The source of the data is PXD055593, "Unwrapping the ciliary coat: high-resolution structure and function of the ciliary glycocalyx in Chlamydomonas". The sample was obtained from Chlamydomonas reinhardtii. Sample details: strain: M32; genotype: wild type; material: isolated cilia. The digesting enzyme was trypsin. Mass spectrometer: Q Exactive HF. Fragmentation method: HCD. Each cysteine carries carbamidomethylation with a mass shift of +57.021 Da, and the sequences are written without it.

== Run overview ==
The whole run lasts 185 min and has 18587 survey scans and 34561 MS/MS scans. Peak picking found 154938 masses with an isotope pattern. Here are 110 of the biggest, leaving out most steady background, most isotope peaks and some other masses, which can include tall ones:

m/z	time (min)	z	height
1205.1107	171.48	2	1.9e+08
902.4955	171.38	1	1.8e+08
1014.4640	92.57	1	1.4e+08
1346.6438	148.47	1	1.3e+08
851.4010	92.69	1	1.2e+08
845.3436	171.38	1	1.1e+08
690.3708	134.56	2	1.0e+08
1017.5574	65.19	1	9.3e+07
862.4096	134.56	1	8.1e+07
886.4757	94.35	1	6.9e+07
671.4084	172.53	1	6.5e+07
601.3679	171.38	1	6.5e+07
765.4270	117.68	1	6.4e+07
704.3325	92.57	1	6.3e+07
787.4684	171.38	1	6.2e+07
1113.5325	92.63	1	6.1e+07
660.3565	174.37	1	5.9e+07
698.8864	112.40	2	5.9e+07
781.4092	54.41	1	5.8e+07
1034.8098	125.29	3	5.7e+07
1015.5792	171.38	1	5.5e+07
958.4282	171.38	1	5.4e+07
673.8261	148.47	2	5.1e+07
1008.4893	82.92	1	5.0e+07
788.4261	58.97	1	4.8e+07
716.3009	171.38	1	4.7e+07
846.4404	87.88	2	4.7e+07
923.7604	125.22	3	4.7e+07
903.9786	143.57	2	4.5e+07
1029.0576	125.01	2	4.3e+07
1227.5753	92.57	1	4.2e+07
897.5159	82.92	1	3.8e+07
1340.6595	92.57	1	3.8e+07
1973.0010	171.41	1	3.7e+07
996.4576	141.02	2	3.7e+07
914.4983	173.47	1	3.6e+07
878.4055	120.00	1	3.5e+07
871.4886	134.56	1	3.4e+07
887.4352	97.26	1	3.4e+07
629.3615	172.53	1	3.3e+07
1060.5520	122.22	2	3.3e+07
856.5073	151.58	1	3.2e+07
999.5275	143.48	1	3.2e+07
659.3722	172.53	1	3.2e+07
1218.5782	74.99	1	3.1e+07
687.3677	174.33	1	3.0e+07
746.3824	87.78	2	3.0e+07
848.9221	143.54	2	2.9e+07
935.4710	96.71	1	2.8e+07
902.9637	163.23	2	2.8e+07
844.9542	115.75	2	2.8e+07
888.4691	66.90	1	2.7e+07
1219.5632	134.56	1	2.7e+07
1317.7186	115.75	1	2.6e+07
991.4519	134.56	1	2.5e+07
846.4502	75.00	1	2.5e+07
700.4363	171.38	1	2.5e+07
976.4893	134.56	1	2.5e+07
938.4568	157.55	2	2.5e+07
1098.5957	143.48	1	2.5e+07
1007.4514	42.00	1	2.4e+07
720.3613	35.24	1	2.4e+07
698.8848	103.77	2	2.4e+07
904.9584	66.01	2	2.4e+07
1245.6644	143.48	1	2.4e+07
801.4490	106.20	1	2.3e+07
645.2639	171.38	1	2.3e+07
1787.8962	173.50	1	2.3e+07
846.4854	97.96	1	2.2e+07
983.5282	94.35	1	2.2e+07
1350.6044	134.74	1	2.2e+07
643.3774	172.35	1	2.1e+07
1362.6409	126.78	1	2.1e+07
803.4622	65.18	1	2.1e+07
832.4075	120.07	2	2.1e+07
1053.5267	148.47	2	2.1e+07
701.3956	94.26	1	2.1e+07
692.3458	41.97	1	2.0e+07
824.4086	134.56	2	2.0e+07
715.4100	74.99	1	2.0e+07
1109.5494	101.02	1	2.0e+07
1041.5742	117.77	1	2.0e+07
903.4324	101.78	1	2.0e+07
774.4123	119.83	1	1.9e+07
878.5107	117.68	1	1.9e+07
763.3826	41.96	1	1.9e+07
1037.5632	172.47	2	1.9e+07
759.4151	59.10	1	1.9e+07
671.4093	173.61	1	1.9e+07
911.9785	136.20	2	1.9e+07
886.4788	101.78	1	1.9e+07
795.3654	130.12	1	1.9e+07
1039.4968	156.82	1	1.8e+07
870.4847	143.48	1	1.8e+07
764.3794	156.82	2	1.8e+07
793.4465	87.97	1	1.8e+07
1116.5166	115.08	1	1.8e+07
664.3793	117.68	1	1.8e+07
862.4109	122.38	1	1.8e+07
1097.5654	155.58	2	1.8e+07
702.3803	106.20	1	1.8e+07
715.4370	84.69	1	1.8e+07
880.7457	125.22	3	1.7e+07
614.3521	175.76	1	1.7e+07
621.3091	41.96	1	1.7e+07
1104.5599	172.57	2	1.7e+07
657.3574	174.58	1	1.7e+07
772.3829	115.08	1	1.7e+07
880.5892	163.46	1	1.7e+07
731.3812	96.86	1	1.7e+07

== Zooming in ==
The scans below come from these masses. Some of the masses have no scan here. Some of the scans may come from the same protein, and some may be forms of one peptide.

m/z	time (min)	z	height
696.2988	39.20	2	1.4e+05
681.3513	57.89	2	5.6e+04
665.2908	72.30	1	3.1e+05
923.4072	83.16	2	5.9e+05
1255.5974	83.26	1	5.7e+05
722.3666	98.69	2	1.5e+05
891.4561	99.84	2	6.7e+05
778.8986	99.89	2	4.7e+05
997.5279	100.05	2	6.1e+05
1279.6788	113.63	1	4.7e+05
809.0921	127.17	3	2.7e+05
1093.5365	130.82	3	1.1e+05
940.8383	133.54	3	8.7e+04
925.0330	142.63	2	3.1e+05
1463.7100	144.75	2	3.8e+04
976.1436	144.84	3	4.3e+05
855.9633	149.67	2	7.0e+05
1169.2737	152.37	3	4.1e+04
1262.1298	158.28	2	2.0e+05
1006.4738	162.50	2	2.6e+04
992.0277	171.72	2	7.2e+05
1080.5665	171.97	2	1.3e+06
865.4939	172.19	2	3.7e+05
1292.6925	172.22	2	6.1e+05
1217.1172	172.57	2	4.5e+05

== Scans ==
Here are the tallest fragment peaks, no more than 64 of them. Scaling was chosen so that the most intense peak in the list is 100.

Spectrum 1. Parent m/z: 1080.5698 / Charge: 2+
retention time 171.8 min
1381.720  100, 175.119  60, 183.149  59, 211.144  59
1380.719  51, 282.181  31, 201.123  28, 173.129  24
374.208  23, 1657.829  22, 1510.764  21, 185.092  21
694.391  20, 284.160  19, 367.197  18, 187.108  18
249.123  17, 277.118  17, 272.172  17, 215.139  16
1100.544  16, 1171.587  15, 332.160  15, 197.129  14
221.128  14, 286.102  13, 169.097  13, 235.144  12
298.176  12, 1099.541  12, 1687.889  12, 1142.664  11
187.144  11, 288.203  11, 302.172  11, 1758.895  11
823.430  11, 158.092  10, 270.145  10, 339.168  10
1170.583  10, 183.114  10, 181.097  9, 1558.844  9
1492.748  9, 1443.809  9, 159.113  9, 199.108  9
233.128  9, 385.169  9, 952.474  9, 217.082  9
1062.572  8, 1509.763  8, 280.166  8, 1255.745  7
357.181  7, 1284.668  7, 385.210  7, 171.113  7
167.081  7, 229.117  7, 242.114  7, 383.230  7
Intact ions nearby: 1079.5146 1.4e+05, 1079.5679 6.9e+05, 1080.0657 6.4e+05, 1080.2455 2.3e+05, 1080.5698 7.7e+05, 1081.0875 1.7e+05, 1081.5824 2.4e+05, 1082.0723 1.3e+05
Possible identities:
* VSLTTFEPLAFEEGSYVLR with an M+2 precursor (prob. 0.99)
Protein: VWFA domain-containing protein (CHLRE_08g364300v5, A0A2K3DGS4)
Assignments: 158.092 y1-NH3 | 159.113 a2 | 169.097 b2-H2O | 175.119 y1 | 187.108 b2 | 282.181 b3-H2O | 284.160 internal SLT-H2O | 288.203 y2 | 302.172 internal SLT | 383.230 b4-H2O | 694.391 y6 | 823.430 y7 | 952.474 y8 | 1099.541 y9 | 1100.544 y9 13C | 1170.583 y10 | 1171.587 y10 13C | 1380.719 y12 | 1381.720 y12 13C | 1492.748 y13-NH3 | 1509.763 y13 | 1510.764 y13 13C

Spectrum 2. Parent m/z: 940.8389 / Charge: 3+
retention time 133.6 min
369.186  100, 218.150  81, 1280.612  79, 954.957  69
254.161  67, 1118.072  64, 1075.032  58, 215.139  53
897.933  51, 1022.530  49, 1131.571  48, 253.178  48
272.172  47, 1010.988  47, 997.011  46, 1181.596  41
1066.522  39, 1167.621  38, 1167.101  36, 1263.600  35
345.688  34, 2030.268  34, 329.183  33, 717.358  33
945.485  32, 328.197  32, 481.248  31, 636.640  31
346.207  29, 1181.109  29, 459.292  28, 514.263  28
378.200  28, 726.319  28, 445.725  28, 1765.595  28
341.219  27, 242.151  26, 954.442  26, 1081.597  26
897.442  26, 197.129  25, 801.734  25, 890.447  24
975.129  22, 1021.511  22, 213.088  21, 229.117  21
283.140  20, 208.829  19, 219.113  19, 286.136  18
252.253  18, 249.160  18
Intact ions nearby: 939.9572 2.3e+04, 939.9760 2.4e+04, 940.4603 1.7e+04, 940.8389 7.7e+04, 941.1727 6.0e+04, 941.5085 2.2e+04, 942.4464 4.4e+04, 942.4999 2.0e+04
Possible identities:
* RPDIHAAEAFGDLREDNLQLVIQAK with an M+1 precursor (prob. 0.99)
Protein: Flagellar associated protein (CHLRE_12g536600v5, A0A2K3D574)
Assignments: 213.088 internal PD | 218.150 y2 | 219.113 internal AF | 229.117 internal DI | 242.151 internal LQ | 254.161 b2 | 328.197 y3-H2O | 329.183 y3-NH3 | 341.219 internal QLV | 345.688 b6²⁺ | 346.207 y3 | 369.186 b3 | 445.725 b8²⁺ | 459.292 y4 | 481.248 b9²⁺ | 514.263 internal DLRE | 890.447 b8 | 897.442 b16²⁺ | 954.442 b17²⁺ | 1010.988 b18²⁺ | 1021.511 y18-NH3²⁺ | 1066.522 b19-NH3²⁺ | 1075.032 b19²⁺ | 1131.571 b20²⁺ | 1181.109 b21²⁺ | 1263.600 b12-NH3 | 1280.612 b12

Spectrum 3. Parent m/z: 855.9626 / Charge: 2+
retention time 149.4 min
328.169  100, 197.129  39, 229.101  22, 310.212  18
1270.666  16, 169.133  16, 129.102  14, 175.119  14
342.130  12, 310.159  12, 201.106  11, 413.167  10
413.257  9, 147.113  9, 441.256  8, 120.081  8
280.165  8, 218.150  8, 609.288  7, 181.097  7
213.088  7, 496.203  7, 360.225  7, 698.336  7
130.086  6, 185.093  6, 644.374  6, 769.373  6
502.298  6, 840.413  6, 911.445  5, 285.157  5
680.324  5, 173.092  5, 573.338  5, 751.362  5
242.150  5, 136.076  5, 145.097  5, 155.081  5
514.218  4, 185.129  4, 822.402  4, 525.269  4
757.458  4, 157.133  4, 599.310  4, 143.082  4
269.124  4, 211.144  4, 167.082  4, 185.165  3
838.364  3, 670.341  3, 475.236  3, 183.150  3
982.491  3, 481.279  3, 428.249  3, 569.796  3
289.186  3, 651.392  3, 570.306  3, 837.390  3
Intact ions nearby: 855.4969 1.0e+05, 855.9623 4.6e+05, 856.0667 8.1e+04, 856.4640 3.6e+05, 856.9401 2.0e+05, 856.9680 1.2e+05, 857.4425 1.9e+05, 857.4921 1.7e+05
Possible identities:
* MPVIPDEATLAAAAAAAK (prob. 0.99)
Protein: Flagellar associated protein (CHLRE_12g536600v5, A0A2K3D574)
Assignments: 129.102 y1-H2O | 130.086 y1-NH3 | 143.082 internal AA | 145.097 internal AT-CO | 147.113 y1 | 155.081 internal AT-H2O | 157.133 internal LA-CO | 169.133 internal PV-CO | 173.092 internal AT | 183.150 internal IP-CO | 185.093 internal PD-CO | 185.129 internal LA | 197.129 internal PV | 201.106 a2 | 211.144 internal IP | 213.088 internal PD | 218.150 y2 | 229.101 b2 | 285.157 internal AAAA | 289.186 y3 | 310.159 b3-H2O | 310.212 internal PVI | 328.169 b3 | 342.130 internal PDE | 360.225 y4 | 413.167 internal PDEA | 413.257 a4 | 441.256 b4 | 502.298 y6 | 514.218 internal PDEAT | 573.338 y7 | 644.374 y8 | 757.458 y9 | 1270.666 y14

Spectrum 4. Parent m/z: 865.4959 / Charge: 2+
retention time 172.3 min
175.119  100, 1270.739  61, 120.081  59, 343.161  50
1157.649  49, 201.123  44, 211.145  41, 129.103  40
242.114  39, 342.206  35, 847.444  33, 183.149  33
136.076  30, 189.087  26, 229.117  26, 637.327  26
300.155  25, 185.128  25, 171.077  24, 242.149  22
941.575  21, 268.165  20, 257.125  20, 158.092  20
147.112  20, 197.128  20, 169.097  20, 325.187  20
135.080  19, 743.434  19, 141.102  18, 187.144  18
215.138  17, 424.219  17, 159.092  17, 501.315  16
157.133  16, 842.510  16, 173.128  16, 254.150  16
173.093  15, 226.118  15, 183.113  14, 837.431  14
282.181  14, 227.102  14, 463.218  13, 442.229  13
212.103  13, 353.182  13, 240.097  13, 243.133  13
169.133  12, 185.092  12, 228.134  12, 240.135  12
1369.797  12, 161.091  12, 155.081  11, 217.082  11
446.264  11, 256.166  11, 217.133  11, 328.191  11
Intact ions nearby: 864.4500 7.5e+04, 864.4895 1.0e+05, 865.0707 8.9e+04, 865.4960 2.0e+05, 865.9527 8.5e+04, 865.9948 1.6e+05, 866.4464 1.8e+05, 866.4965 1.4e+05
Possible identities:
* TSATVISEVVIENLVR (prob. 0.99)
Protein: VWFA domain-containing protein (CHLRE_08g364300v5, A0A2K3DGS4)
Assignments: 158.092 y1-NH3 | 161.091 a2 | 171.077 b2-H2O | 175.119 y1 | 189.087 b2 | 242.114 b3-H2O | 343.161 b4-H2O | 442.229 b5-H2O | 501.315 y4 | 743.434 y6 | 842.510 y7 | 941.575 y8 | 1157.649 y10 | 1270.739 y11 | 1369.797 y12

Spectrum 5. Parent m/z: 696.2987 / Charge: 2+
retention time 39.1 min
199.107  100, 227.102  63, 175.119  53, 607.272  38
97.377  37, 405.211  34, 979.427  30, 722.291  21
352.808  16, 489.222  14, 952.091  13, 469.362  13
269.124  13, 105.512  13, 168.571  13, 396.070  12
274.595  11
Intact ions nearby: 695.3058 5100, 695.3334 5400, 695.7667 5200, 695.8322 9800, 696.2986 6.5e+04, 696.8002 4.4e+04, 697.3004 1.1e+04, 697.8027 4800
Possible identities:
* PEADGTVDSDTER (prob. 0.99)
Protein: Flagellar associated protein (CHLRE_12g536600v5, A0A2K3D574)
Assignments: 175.119 y1 | 199.107 a2 | 227.102 b2 | 405.211 y3 | 607.272 y5 | 722.291 y6 | 979.427 y9

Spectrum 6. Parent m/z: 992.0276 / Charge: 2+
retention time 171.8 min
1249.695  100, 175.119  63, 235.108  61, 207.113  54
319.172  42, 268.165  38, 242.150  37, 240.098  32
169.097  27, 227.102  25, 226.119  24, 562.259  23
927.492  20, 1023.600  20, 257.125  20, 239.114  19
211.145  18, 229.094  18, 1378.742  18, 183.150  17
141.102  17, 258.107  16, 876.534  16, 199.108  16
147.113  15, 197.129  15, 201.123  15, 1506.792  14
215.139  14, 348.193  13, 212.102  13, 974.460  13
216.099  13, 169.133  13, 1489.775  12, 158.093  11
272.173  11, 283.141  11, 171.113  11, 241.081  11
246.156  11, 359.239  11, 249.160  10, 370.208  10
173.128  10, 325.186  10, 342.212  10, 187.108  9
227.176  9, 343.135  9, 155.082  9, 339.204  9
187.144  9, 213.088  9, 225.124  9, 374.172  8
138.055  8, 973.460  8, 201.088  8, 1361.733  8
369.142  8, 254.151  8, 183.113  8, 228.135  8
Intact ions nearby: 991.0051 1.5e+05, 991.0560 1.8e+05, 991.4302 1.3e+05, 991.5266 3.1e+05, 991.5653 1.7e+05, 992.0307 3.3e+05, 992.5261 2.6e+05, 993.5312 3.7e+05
Possible identities:
* AYLQQEPEFGTLFVLAR with an M+1 precursor (prob. 0.98)
Protein: Flagellar associated protein (CHLRE_12g536600v5, A0A2K3D574)
Assignments: 158.093 y1-NH3 | 175.119 y1 | 207.113 a2 | 235.108 b2 | 246.156 y2 | 342.212 y3-NH3 | 348.193 b3 | 359.239 y3 | 370.208 internal LQQ | 374.172 internal PEF | 876.534 y8 | 1023.600 y9 | 1249.695 y11 | 1378.742 y12 | 1489.775 y13-NH3 | 1506.792 y13

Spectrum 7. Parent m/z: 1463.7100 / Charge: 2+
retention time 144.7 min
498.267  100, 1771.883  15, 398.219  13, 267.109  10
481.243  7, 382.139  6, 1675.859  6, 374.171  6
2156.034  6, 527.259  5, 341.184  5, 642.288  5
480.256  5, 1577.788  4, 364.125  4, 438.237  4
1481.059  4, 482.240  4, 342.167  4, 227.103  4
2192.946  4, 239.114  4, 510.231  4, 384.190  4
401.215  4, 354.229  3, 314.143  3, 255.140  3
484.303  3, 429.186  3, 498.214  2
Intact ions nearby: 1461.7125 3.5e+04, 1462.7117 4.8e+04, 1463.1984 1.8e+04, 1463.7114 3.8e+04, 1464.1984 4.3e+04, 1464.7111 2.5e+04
Possible identities:
* FLHEDKPEFINYIAFSCTVDPPER with an M+2 precursor (prob. 0.50)
* FLHEDKPEFIN[Deamidated]YIAFSCTVDPPER with an M+1 precursor (prob. 0.05)
Protein: Uncharacterized protein (CHLRE_02g142126v5, A8JDK1), if the peptide is right
Assignments (best match): 227.103 internal PE | 239.114 internal HE-CO | 267.109 internal HE | 341.184 internal DKP | 364.125 internal HED-H2O | 374.171 internal PEF | 382.139 internal HED | 384.190 y3-NH3 | 398.219 b3 | 401.215 y3 | 480.256 y4-H2O | 481.243 y4-NH3 | 498.267 y4 | 510.231 internal HEDK | 527.259 b4 | 642.288 b5

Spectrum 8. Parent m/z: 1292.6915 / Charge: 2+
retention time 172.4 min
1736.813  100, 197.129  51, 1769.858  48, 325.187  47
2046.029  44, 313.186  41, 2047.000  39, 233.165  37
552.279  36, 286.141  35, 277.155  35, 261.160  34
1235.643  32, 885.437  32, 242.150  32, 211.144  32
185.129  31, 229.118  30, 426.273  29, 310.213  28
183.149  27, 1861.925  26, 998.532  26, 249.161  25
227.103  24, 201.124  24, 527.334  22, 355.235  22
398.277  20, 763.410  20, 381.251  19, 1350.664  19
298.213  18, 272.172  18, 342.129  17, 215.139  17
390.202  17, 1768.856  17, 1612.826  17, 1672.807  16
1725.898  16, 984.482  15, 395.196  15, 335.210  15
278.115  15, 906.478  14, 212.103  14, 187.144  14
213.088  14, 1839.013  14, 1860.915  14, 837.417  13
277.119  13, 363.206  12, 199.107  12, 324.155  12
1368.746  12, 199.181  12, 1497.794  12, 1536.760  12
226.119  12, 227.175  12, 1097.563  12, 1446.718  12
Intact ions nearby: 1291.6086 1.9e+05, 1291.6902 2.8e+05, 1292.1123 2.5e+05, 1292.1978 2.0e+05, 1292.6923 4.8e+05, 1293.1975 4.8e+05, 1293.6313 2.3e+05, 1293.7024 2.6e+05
Possible identities:
* IALLGAPVIPSSDDSLEQFLQSAGR (prob. 0.90)
Protein: Flagellar associated protein (CHLRE_12g536600v5, A0A2K3D574)
Assignments: 185.129 b2 | 298.213 b3 | 906.478 y8 | 1235.643 y11 | 1350.664 y12 | 1736.813 y16 | 2046.029 y19

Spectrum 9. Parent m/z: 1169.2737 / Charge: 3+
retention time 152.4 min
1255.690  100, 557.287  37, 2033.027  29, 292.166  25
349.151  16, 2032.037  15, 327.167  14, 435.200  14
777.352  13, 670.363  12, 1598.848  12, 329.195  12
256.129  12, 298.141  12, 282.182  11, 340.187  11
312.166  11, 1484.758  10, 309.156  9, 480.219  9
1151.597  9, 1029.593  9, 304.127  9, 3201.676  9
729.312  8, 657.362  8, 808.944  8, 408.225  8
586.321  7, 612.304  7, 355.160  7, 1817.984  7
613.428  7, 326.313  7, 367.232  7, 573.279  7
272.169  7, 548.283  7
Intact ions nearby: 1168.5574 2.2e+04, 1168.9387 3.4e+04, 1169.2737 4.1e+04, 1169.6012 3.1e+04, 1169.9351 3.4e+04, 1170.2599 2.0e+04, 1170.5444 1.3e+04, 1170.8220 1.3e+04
Possible identities:
* ANYKPASAVDASGAAVPEAHLNDPELFVLPMPGR with an M+1 precursor (prob. 0.60)
Protein: VWFA domain-containing protein (CHLRE_08g364300v5, A0A2K3DGS4), if the peptide is right
Assignments: 256.129 internal PAS | 292.166 internal YK | 298.141 internal PEA | 312.166 y3-NH3 | 327.167 internal PASA | 329.195 y3 | 340.187 internal PEL | 349.151 b3 | 435.200 internal PEAH | 480.219 internal HLND | 548.283 internal PEAHL | 557.287 y5 | 586.321 internal PELFV | 1029.593 y9 | 1255.690 y11 | 1484.758 y13 | 2032.037 y18 | 2033.027 y18 13C

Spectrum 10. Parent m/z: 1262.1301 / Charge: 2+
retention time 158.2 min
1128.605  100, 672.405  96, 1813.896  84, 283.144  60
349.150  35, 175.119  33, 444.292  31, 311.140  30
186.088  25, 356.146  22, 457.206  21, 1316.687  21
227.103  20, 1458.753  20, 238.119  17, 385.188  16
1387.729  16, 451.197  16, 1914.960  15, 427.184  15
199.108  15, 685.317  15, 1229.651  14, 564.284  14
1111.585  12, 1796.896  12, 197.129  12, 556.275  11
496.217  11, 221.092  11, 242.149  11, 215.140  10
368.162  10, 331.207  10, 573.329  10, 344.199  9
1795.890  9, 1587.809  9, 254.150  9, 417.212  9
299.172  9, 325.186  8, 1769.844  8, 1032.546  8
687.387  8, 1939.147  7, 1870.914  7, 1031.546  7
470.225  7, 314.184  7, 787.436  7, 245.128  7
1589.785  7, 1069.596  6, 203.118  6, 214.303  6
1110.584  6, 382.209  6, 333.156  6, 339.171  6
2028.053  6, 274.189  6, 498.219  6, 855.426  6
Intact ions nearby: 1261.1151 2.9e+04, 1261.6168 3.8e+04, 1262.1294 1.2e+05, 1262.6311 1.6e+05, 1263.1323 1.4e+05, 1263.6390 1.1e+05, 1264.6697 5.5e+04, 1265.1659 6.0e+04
Possible identities:
* FYGQLTPEEAASTPPFDVELGVR (prob. 0.99)
Protein: Flagellar associated protein (CHLRE_12g536600v5, A0A2K3D574)
Assignments: 175.119 y1 | 186.088 internal GQ | 197.129 internal LT-H2O | 199.108 internal TP | 215.140 internal LT | 221.092 internal YG | 227.103 internal PE | 242.149 internal QL | 245.128 internal PF | 274.189 y2 | 283.144 a2 | 299.172 internal GQL | 311.140 b2 | 314.184 y3-NH3 | 331.207 y3 | 349.150 internal YGQ | 356.146 internal PEE | 368.162 b3 | 427.184 internal PEEA | 444.292 y4 | 457.206 internal PPFD | 496.217 b4 | 498.219 internal PEEAA | 556.275 internal PPFDV | 573.329 y5 | 672.405 y6 | 685.317 internal PPFDVE | 787.436 y7 | 1031.546 y9 | 1032.546 y9 13C | 1110.584 y10-H2O | 1111.585 y10-NH3 | 1128.605 y10 | 1229.651 y11 | 1316.687 y12 | 1387.729 y13 | 1458.753 y14 | 1587.809 y15 | 1795.890 y17-H2O | 1796.896 y17-NH3 | 1813.896 y17 | 1914.960 y18 | 2028.053 y19

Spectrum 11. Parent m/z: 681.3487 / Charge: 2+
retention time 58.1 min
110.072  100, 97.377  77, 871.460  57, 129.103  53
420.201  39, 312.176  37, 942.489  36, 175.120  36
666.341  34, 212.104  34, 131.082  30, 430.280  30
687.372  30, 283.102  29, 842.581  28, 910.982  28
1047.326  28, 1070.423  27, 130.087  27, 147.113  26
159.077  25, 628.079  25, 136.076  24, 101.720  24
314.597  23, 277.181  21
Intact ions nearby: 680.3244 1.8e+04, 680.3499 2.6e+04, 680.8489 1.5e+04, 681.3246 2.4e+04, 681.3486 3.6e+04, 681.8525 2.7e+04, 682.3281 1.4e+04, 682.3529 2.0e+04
Possible identities:
* PGGAHAPSAADALAR (prob. 0.90)
Protein: Flagellar associated protein (CHLRE_12g536600v5, A0A2K3D574)
Assignments: 110.072 imm(H) | 175.120 y1 | 212.104 b3 | 420.201 b5 | 430.280 y4 | 687.372 y7 | 871.460 y9 | 942.489 y10

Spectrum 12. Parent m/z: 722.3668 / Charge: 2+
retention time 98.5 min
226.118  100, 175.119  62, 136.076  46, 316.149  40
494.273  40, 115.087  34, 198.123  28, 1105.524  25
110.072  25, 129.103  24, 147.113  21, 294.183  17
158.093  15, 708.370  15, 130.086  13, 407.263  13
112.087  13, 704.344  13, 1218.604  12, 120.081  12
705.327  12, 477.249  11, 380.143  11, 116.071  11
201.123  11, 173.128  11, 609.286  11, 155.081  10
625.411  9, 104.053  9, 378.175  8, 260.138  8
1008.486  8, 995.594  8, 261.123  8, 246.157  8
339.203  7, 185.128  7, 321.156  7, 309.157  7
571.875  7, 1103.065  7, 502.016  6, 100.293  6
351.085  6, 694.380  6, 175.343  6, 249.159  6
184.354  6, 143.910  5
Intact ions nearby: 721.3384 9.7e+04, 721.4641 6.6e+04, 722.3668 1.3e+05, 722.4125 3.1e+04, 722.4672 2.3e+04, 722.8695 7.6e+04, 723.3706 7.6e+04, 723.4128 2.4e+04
Possible identities:
* PQLPNADVDVGYR (prob. 0.99)
Protein: VWFA domain-containing protein (CHLRE_08g364300v5, A0A2K3DGS4)
Assignments: 112.087 imm(R-NH3) | 136.076 imm(Y) | 158.093 y1-NH3 | 175.119 y1 | 198.123 a2 | 226.118 b2 | 321.156 y2-NH3 | 339.203 b3 | 378.175 y3-NH3 | 477.249 y4-NH3 | 494.273 y4 | 708.370 y6 | 1008.486 y9 | 1105.524 y10 | 1218.604 y11

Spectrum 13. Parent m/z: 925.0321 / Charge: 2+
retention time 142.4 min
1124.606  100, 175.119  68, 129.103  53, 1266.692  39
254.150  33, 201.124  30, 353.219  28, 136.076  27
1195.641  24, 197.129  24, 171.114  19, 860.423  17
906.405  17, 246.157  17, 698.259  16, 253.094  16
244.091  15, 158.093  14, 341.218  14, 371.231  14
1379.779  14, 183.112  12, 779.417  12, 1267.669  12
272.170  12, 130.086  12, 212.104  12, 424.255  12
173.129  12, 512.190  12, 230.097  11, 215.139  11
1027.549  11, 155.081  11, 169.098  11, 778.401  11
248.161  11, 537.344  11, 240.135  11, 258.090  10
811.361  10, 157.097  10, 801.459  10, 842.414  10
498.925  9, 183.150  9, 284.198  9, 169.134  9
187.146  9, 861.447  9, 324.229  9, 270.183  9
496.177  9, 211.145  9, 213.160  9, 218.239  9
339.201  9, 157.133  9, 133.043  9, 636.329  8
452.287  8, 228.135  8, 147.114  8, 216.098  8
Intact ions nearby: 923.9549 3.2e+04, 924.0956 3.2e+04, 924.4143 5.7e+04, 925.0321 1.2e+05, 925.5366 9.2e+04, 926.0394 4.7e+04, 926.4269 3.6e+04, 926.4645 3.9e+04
Possible identities:
* VGLTVLAAPPEALQATAAR (prob. 0.99)
Protein: Flagellar associated protein (CHLRE_12g536600v5, A0A2K3D574)
Assignments: 129.103 a2 | 157.097 b2 | 158.093 y1-NH3 | 169.098 internal AP | 171.114 internal GL | 173.129 internal TV-CO | 175.119 y1 | 183.112 internal TV-H2O | 187.146 internal LT-CO | 197.129 internal LT-H2O | 201.124 internal TV | 213.160 internal VL | 215.139 internal LT | 240.135 internal AAP | 246.157 y2 | 270.183 b3 | 284.198 internal VLA | 353.219 b4-H2O | 371.231 b4 | 452.287 b5-H2O | 801.459 y8 | 1027.549 y10 | 1124.606 y11 | 1195.641 y12 | 1266.692 y13 | 1379.779 y14

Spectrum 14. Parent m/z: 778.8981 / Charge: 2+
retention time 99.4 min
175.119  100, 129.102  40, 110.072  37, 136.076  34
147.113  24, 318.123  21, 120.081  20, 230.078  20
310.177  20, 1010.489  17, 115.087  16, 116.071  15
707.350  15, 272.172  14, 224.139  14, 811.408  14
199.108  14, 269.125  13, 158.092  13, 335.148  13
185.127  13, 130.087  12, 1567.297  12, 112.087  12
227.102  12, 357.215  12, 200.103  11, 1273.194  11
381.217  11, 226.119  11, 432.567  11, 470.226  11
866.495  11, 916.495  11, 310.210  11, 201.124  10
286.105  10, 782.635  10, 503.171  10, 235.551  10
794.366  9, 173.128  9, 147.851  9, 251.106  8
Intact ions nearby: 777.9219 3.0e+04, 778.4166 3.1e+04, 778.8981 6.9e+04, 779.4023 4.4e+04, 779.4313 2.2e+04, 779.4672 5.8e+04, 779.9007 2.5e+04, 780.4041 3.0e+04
Possible identities:
* PEREEAVQAVICR (prob. 0.99)
Protein: Uncharacterized protein (CHLRE_02g142126v5, A8JDK1)
Assignments: 112.087 imm(R-NH3) | 158.092 y1-NH3 | 175.119 y1 | 199.108 a2 | 227.102 b2 | 318.123 y2-NH3 | 335.148 y2 | 470.226 b8²⁺ | 794.366 b7-NH3 | 811.408 b7 | 916.495 y8 | 1010.489 b9

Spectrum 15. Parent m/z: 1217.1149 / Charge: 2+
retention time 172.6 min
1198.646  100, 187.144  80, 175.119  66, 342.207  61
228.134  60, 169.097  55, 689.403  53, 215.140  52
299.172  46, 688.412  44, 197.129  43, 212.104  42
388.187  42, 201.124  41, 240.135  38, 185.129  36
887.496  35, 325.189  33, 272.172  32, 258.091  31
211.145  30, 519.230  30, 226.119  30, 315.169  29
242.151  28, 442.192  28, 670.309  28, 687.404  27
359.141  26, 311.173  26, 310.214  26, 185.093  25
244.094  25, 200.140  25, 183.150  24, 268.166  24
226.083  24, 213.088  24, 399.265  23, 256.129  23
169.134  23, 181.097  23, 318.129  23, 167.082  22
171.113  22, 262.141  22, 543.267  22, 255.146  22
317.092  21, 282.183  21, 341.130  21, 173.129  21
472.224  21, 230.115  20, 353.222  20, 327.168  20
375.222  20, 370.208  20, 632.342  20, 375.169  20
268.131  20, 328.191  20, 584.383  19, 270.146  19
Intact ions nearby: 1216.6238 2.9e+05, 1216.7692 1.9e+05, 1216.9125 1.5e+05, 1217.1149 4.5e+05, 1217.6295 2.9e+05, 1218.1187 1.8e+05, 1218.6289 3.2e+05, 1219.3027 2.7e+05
Possible identities:
* ALPAASDLDLAGYDSVLEWALDK (prob. 0.25)
* ASAAAGGGGPLLPAASAHASSSGRAAGGR (prob. 0.25)
Protein: Flagellar associated protein (CHLRE_12g536600v5, A0A2K3D574), if the peptide is right
Assignments (best match): 185.129 b2 | 262.141 y2 | 282.183 b3 | 353.222 b4 | 375.222 y3 | 632.342 y5

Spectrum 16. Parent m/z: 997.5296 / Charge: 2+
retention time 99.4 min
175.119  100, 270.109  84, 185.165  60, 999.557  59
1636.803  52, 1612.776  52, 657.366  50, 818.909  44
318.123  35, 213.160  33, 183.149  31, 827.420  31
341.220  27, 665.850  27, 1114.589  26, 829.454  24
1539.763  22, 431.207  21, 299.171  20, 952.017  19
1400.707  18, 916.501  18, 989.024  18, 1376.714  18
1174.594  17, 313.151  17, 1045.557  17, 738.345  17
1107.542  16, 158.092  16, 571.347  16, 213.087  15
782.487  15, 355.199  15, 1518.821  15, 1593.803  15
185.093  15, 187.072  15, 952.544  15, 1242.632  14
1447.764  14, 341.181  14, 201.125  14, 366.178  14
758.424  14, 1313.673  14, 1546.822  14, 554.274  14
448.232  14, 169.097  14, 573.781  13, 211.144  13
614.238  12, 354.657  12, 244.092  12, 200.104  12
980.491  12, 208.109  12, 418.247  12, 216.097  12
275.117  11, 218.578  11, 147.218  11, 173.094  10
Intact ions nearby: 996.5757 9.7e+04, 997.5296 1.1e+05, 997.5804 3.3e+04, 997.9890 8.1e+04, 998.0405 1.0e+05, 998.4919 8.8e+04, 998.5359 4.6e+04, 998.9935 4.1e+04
Against scan 14, this peptide measures about 437.26 Da heavier. The peaks in common include that scan's y1 and y8. Shifted by that mass: that scan's b9 to 1447.764 (b13 here).
Possible identities:
* VLQPPEREEAVQAVICR (prob. 0.99)
Protein: Uncharacterized protein (CHLRE_02g142126v5, A8JDK1)
Assignments: 158.092 y1-NH3 | 175.119 y1 | 185.165 a2 | 200.104 internal QA | 213.160 b2 | 299.171 internal AVQ | 318.123 y2-NH3 | 341.220 b3 | 431.207 y3-NH3 | 448.232 y3 | 665.850 y11²⁺ | 738.345 internal PPEREE | 818.909 y14-NH3²⁺ | 827.420 y14²⁺ | 916.501 y8 | 989.024 precursor-NH3²⁺ | 1045.557 y9 | 1174.594 y10 | 1313.673 y11-NH3 | 1376.714 b12 | 1447.764 b13 | 1518.821 a14 | 1539.763 y13-NH3 | 1546.822 b14 | 1636.803 y14-NH3

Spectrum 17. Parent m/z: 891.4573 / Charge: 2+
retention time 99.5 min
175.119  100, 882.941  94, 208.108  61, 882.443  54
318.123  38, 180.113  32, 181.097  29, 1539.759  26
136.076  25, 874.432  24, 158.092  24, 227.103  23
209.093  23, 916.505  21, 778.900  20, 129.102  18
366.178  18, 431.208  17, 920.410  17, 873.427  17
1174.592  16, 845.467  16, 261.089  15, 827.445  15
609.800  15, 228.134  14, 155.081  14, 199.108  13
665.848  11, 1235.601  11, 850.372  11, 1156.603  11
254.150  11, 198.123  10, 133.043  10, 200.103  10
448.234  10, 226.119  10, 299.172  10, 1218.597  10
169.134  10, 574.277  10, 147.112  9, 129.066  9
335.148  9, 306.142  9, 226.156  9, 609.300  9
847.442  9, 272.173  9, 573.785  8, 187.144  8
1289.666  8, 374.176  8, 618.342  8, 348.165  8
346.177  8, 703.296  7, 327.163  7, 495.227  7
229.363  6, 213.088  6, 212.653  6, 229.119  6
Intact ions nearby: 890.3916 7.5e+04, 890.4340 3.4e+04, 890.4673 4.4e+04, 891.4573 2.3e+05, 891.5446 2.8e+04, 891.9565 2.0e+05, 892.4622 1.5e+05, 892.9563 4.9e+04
Against scan 16, this peptide measures about 212.14 Da lighter. The peaks in common include that scan's y1, y3, y8, y10 and y11²⁺. Moved by the same mass: scan 16's b13 to 1235.601 (b11 here).
Possible identities:
* QPPEREEAVQAVICR (prob. 0.99)
Protein: Uncharacterized protein (CHLRE_02g142126v5, A8JDK1)
Assignments: 133.043 imm(C(cam)) | 158.092 y1-NH3 | 175.119 y1 | 198.123 a2 | 199.108 internal PE-CO | 200.103 internal QA | 208.108 b2-H2O | 209.093 b2-NH3 | 226.119 b2 | 227.103 internal PE | 228.134 internal VQ | 299.172 internal AVQ | 306.142 b3-NH3 | 318.123 y2-NH3 | 335.148 y2 | 431.208 y3-NH3 | 448.234 y3 | 573.785 b10-H2O²⁺ | 574.277 b10-NH3²⁺ | 609.300 b11-H2O²⁺ | 618.342 y5 | 665.848 y11²⁺ | 778.900 y13²⁺ | 845.467 y7 | 882.443 precursor-H2O²⁺ | 882.941 precursor-NH3²⁺ | 916.505 y8 | 920.410 b8-NH3 | 1174.592 y10 | 1235.601 b11 | 1539.759 y13-NH3

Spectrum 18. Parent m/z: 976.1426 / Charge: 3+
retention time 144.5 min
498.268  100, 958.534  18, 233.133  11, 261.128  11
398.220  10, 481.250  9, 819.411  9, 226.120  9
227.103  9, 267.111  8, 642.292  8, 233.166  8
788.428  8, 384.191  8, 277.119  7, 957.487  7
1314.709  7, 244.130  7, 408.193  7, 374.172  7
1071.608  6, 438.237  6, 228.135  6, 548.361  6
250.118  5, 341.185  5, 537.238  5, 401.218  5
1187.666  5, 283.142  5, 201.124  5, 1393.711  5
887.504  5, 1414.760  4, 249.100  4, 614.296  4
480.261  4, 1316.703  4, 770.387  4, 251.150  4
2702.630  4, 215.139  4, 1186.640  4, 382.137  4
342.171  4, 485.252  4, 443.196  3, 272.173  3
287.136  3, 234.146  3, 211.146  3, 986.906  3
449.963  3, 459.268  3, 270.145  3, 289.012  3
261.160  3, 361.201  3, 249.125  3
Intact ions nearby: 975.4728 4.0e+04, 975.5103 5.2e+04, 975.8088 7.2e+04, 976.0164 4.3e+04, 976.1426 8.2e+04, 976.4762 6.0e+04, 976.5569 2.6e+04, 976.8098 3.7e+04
Possible identities:
* FLHEDKPEFINYIAFSCTVDPPER with an M+2 precursor (prob. 0.85)
* FLHEDKPEFIN[Deamidated]YIAFSCTVDPPER with an M+1 precursor (prob. 0.05)
Protein: Uncharacterized protein (CHLRE_02g142126v5, A8JDK1)
Assignments (best match): 233.166 a2 | 261.160 b2 | 287.136 y2-NH3 | 341.185 internal DKP | 374.172 internal PEF | 382.137 internal HED | 384.191 y3-NH3 | 398.220 b3 | 401.218 y3 | 480.261 y4-H2O | 481.250 y4-NH3 | 498.268 y4 | 614.296 a5 | 642.292 b5 | 770.387 b6

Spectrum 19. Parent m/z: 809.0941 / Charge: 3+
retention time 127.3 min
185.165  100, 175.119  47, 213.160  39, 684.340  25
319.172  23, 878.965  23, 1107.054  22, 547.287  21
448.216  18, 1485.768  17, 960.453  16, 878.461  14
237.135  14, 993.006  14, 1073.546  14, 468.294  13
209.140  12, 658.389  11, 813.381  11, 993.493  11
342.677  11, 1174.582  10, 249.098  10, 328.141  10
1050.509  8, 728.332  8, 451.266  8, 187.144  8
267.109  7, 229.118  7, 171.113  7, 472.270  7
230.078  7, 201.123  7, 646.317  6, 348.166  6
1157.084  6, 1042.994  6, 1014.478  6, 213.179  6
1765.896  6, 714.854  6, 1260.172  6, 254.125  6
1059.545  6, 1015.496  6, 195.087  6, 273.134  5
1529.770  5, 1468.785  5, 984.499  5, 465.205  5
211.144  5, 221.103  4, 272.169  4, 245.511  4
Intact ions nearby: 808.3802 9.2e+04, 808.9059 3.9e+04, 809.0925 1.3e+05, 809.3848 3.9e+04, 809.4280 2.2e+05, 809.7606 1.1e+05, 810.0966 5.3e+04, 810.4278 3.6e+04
Possible identities:
* IVIDNDNRPTLTLFEHVEGSR (prob. 0.99)
Protein: Flagellar associated protein (CHLRE_12g536600v5, A0A2K3D574)
Assignments: 175.119 y1 | 185.165 a2 | 201.123 internal ID-CO | 209.140 internal HV-CO | 213.160 b2 | 229.118 internal ID | 230.078 internal DN | 237.135 internal HV | 249.098 internal EH-H2O | 267.109 internal EH | 319.172 y3 | 342.677 y6²⁺ | 448.216 y4 | 468.294 internal RPTL | 547.287 y5 | 684.340 y6 | 813.381 y7 | 878.461 y15²⁺ | 878.965 y15²⁺ 13C | 960.453 y8 | 993.006 y17²⁺ | 1050.509 y18²⁺ | 1073.546 y9 | 1107.054 y19²⁺ | 1174.582 y10 | 1485.768 y13

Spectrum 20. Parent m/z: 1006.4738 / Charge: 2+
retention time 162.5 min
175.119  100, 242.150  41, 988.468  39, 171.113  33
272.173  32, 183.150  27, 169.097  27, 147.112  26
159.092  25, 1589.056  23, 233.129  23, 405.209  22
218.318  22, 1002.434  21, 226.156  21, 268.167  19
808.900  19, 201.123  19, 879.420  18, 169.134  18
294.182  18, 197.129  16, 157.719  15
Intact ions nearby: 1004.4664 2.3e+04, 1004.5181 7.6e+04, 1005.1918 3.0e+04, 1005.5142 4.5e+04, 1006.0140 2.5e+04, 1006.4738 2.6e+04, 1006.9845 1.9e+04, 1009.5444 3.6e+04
Possible identities: unassigned

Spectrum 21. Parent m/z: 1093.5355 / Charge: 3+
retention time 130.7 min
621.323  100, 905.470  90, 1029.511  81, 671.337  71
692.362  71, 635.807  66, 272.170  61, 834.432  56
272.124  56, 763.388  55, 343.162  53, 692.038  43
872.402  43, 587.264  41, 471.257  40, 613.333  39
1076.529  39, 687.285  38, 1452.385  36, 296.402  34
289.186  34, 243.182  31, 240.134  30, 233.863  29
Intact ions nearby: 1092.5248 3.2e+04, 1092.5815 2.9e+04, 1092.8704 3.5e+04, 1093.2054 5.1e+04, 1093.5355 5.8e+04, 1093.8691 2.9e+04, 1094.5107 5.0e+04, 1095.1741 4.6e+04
Possible identities:
* KAAEAAAASGTHFGAVGMDISDEALAAAAGSSTAAK with an M+2 precursor (prob. 0.90)
Protein: Flagellar associated protein (CHLRE_12g536600v5, A0A2K3D574)
Assignments: 243.182 a3 | 272.124 internal AAE | 289.186 y3 | 343.162 internal AAEA | 471.257 b5 | 613.333 b7 | 621.323 y7 | 635.807 b14²⁺ | 671.337 b15²⁺ | 692.362 y8 | 763.388 y9 | 834.432 y10 | 872.402 b19²⁺ | 905.470 y11

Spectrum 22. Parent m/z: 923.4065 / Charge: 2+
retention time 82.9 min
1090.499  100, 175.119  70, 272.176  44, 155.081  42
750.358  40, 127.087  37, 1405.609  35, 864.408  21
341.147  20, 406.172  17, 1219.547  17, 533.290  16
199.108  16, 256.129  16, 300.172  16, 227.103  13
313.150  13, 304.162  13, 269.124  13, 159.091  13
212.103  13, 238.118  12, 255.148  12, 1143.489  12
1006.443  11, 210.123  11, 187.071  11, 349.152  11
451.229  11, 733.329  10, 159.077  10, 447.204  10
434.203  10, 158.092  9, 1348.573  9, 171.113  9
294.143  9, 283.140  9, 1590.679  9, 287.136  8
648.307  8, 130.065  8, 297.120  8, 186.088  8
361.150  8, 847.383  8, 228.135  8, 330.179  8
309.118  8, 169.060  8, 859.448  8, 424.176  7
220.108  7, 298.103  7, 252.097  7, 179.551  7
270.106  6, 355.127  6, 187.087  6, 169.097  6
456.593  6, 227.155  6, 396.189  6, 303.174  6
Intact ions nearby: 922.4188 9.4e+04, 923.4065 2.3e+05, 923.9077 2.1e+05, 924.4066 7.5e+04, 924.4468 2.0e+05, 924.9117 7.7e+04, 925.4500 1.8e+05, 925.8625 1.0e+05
Possible identities:
* GPTGQGEEPENPAMFER (prob. 0.99)
Protein: Flagellar associated protein (CHLRE_12g536600v5, A0A2K3D574)
Assignments: 127.087 a2 | 155.081 b2 | 158.092 y1-NH3 | 159.077 internal TG | 169.060 internal GE-H2O | 169.097 internal PA | 171.113 internal PT-CO | 175.119 y1 | 186.088 internal GQ | 187.071 internal GE | 199.108 internal PT | 212.103 internal NP | 227.103 internal EP | 228.135 a3 | 238.118 b3-H2O | 256.129 b3 | 283.140 internal NPA | 287.136 y2-NH3 | 304.162 y2 | 313.150 b4 | 341.147 internal PEN | 424.176 b5-NH3 | 434.203 y3-NH3 | 447.204 internal PAMF | 451.229 y3 | 733.329 y6-NH3 | 750.358 y6 | 847.383 y7-NH3 | 864.408 y7 | 1090.499 y9 | 1219.547 y10 | 1348.573 y11 | 1405.609 y12 | 1590.679 y14

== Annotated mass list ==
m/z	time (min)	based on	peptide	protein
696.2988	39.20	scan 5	PEADGTVDSDTER	Flagellar associated protein (A0A2K3D574)
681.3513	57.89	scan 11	PGGAHAPSAADALAR	Flagellar associated protein (A0A2K3D574)
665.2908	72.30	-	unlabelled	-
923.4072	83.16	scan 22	GPTGQGEEPENPAMFER	Flagellar associated protein (A0A2K3D574)
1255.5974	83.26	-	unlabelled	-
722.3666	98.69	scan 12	PQLPNADVDVGYR	VWFA domain-containing protein (A0A2K3DGS4)
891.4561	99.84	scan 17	QPPEREEAVQAVICR	Uncharacterized protein (A8JDK1)
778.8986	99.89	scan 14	PEREEAVQAVICR	Uncharacterized protein (A8JDK1)
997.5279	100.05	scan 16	VLQPPEREEAVQAVICR	Uncharacterized protein (A8JDK1)
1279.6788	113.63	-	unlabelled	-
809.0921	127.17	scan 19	IVIDNDNRPTLTLFEHVEGSR	Flagellar associated protein (A0A2K3D574)
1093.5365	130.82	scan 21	KAAEAAAASGTHFGAVGMDISDEALAAAAGSSTAAK with an M+2 precursor	Flagellar associated protein (A0A2K3D574)
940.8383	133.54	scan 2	RPDIHAAEAFGDLREDNLQLVIQAK with an M+1 precursor	Flagellar associated protein (A0A2K3D574)
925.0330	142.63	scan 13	VGLTVLAAPPEALQATAAR	Flagellar associated protein (A0A2K3D574)
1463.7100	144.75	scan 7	FLHEDKPEFINYIAFSCTVDPPER with an M+2 precursor (uncertain)	Uncharacterized protein (A8JDK1), if the peptide is right
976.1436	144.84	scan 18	FLHEDKPEFINYIAFSCTVDPPER with an M+2 precursor	Uncharacterized protein (A8JDK1)
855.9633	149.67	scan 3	MPVIPDEATLAAAAAAAK	Flagellar associated protein (A0A2K3D574)
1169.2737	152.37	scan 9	ANYKPASAVDASGAAVPEAHLNDPELFVLPMPGR with an M+1 precursor (uncertain)	VWFA domain-containing protein (A0A2K3DGS4), if the peptide is right
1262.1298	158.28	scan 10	FYGQLTPEEAASTPPFDVELGVR	Flagellar associated protein (A0A2K3D574)
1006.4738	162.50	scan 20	unlabelled	-
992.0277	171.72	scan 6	AYLQQEPEFGTLFVLAR with an M+1 precursor	Flagellar associated protein (A0A2K3D574)
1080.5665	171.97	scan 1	VSLTTFEPLAFEEGSYVLR with an M+2 precursor	VWFA domain-containing protein (A0A2K3DGS4)
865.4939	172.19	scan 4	TSATVISEVVIENLVR	VWFA domain-containing protein (A0A2K3DGS4)
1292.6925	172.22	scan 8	IALLGAPVIPSSDDSLEQFLQSAGR	Flagellar associated protein (A0A2K3D574)
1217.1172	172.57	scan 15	ALPAASDLDLAGYDSVLEWALDK (only a guess)	Flagellar associated protein (A0A2K3D574), if the peptide is right

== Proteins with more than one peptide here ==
- Scans 1, 4 and 12: 3 peptides of VWFA domain-containing protein (CHLRE_08g364300v5, A0A2K3DGS4). These scans cover residues 109-124, 183-201 and 266-278 of its 770 residues. Scan 9 may belong here too.
- Scans 2, 3, 5, 6, 8, 10, 11, 13, 19, 21 and 22: 11 peptides of Flagellar associated protein (CHLRE_12g536600v5, A0A2K3D574). These scans cover residues 38-62, 251-268, 331-347, 457-479, 1033-1045, 1276-1292, 1355-1369, 1855-1909, 1934-1954 and 2047-2071 of its 2520 residues. Scan 15 may belong here too.
- Scans 14, 16, 17 and 18: 4 peptides of Uncharacterized protein (CHLRE_02g142126v5, A8JDK1). These scans cover residues 126-142 and 203-226 of its 230 residues. Scan 7 may belong here too.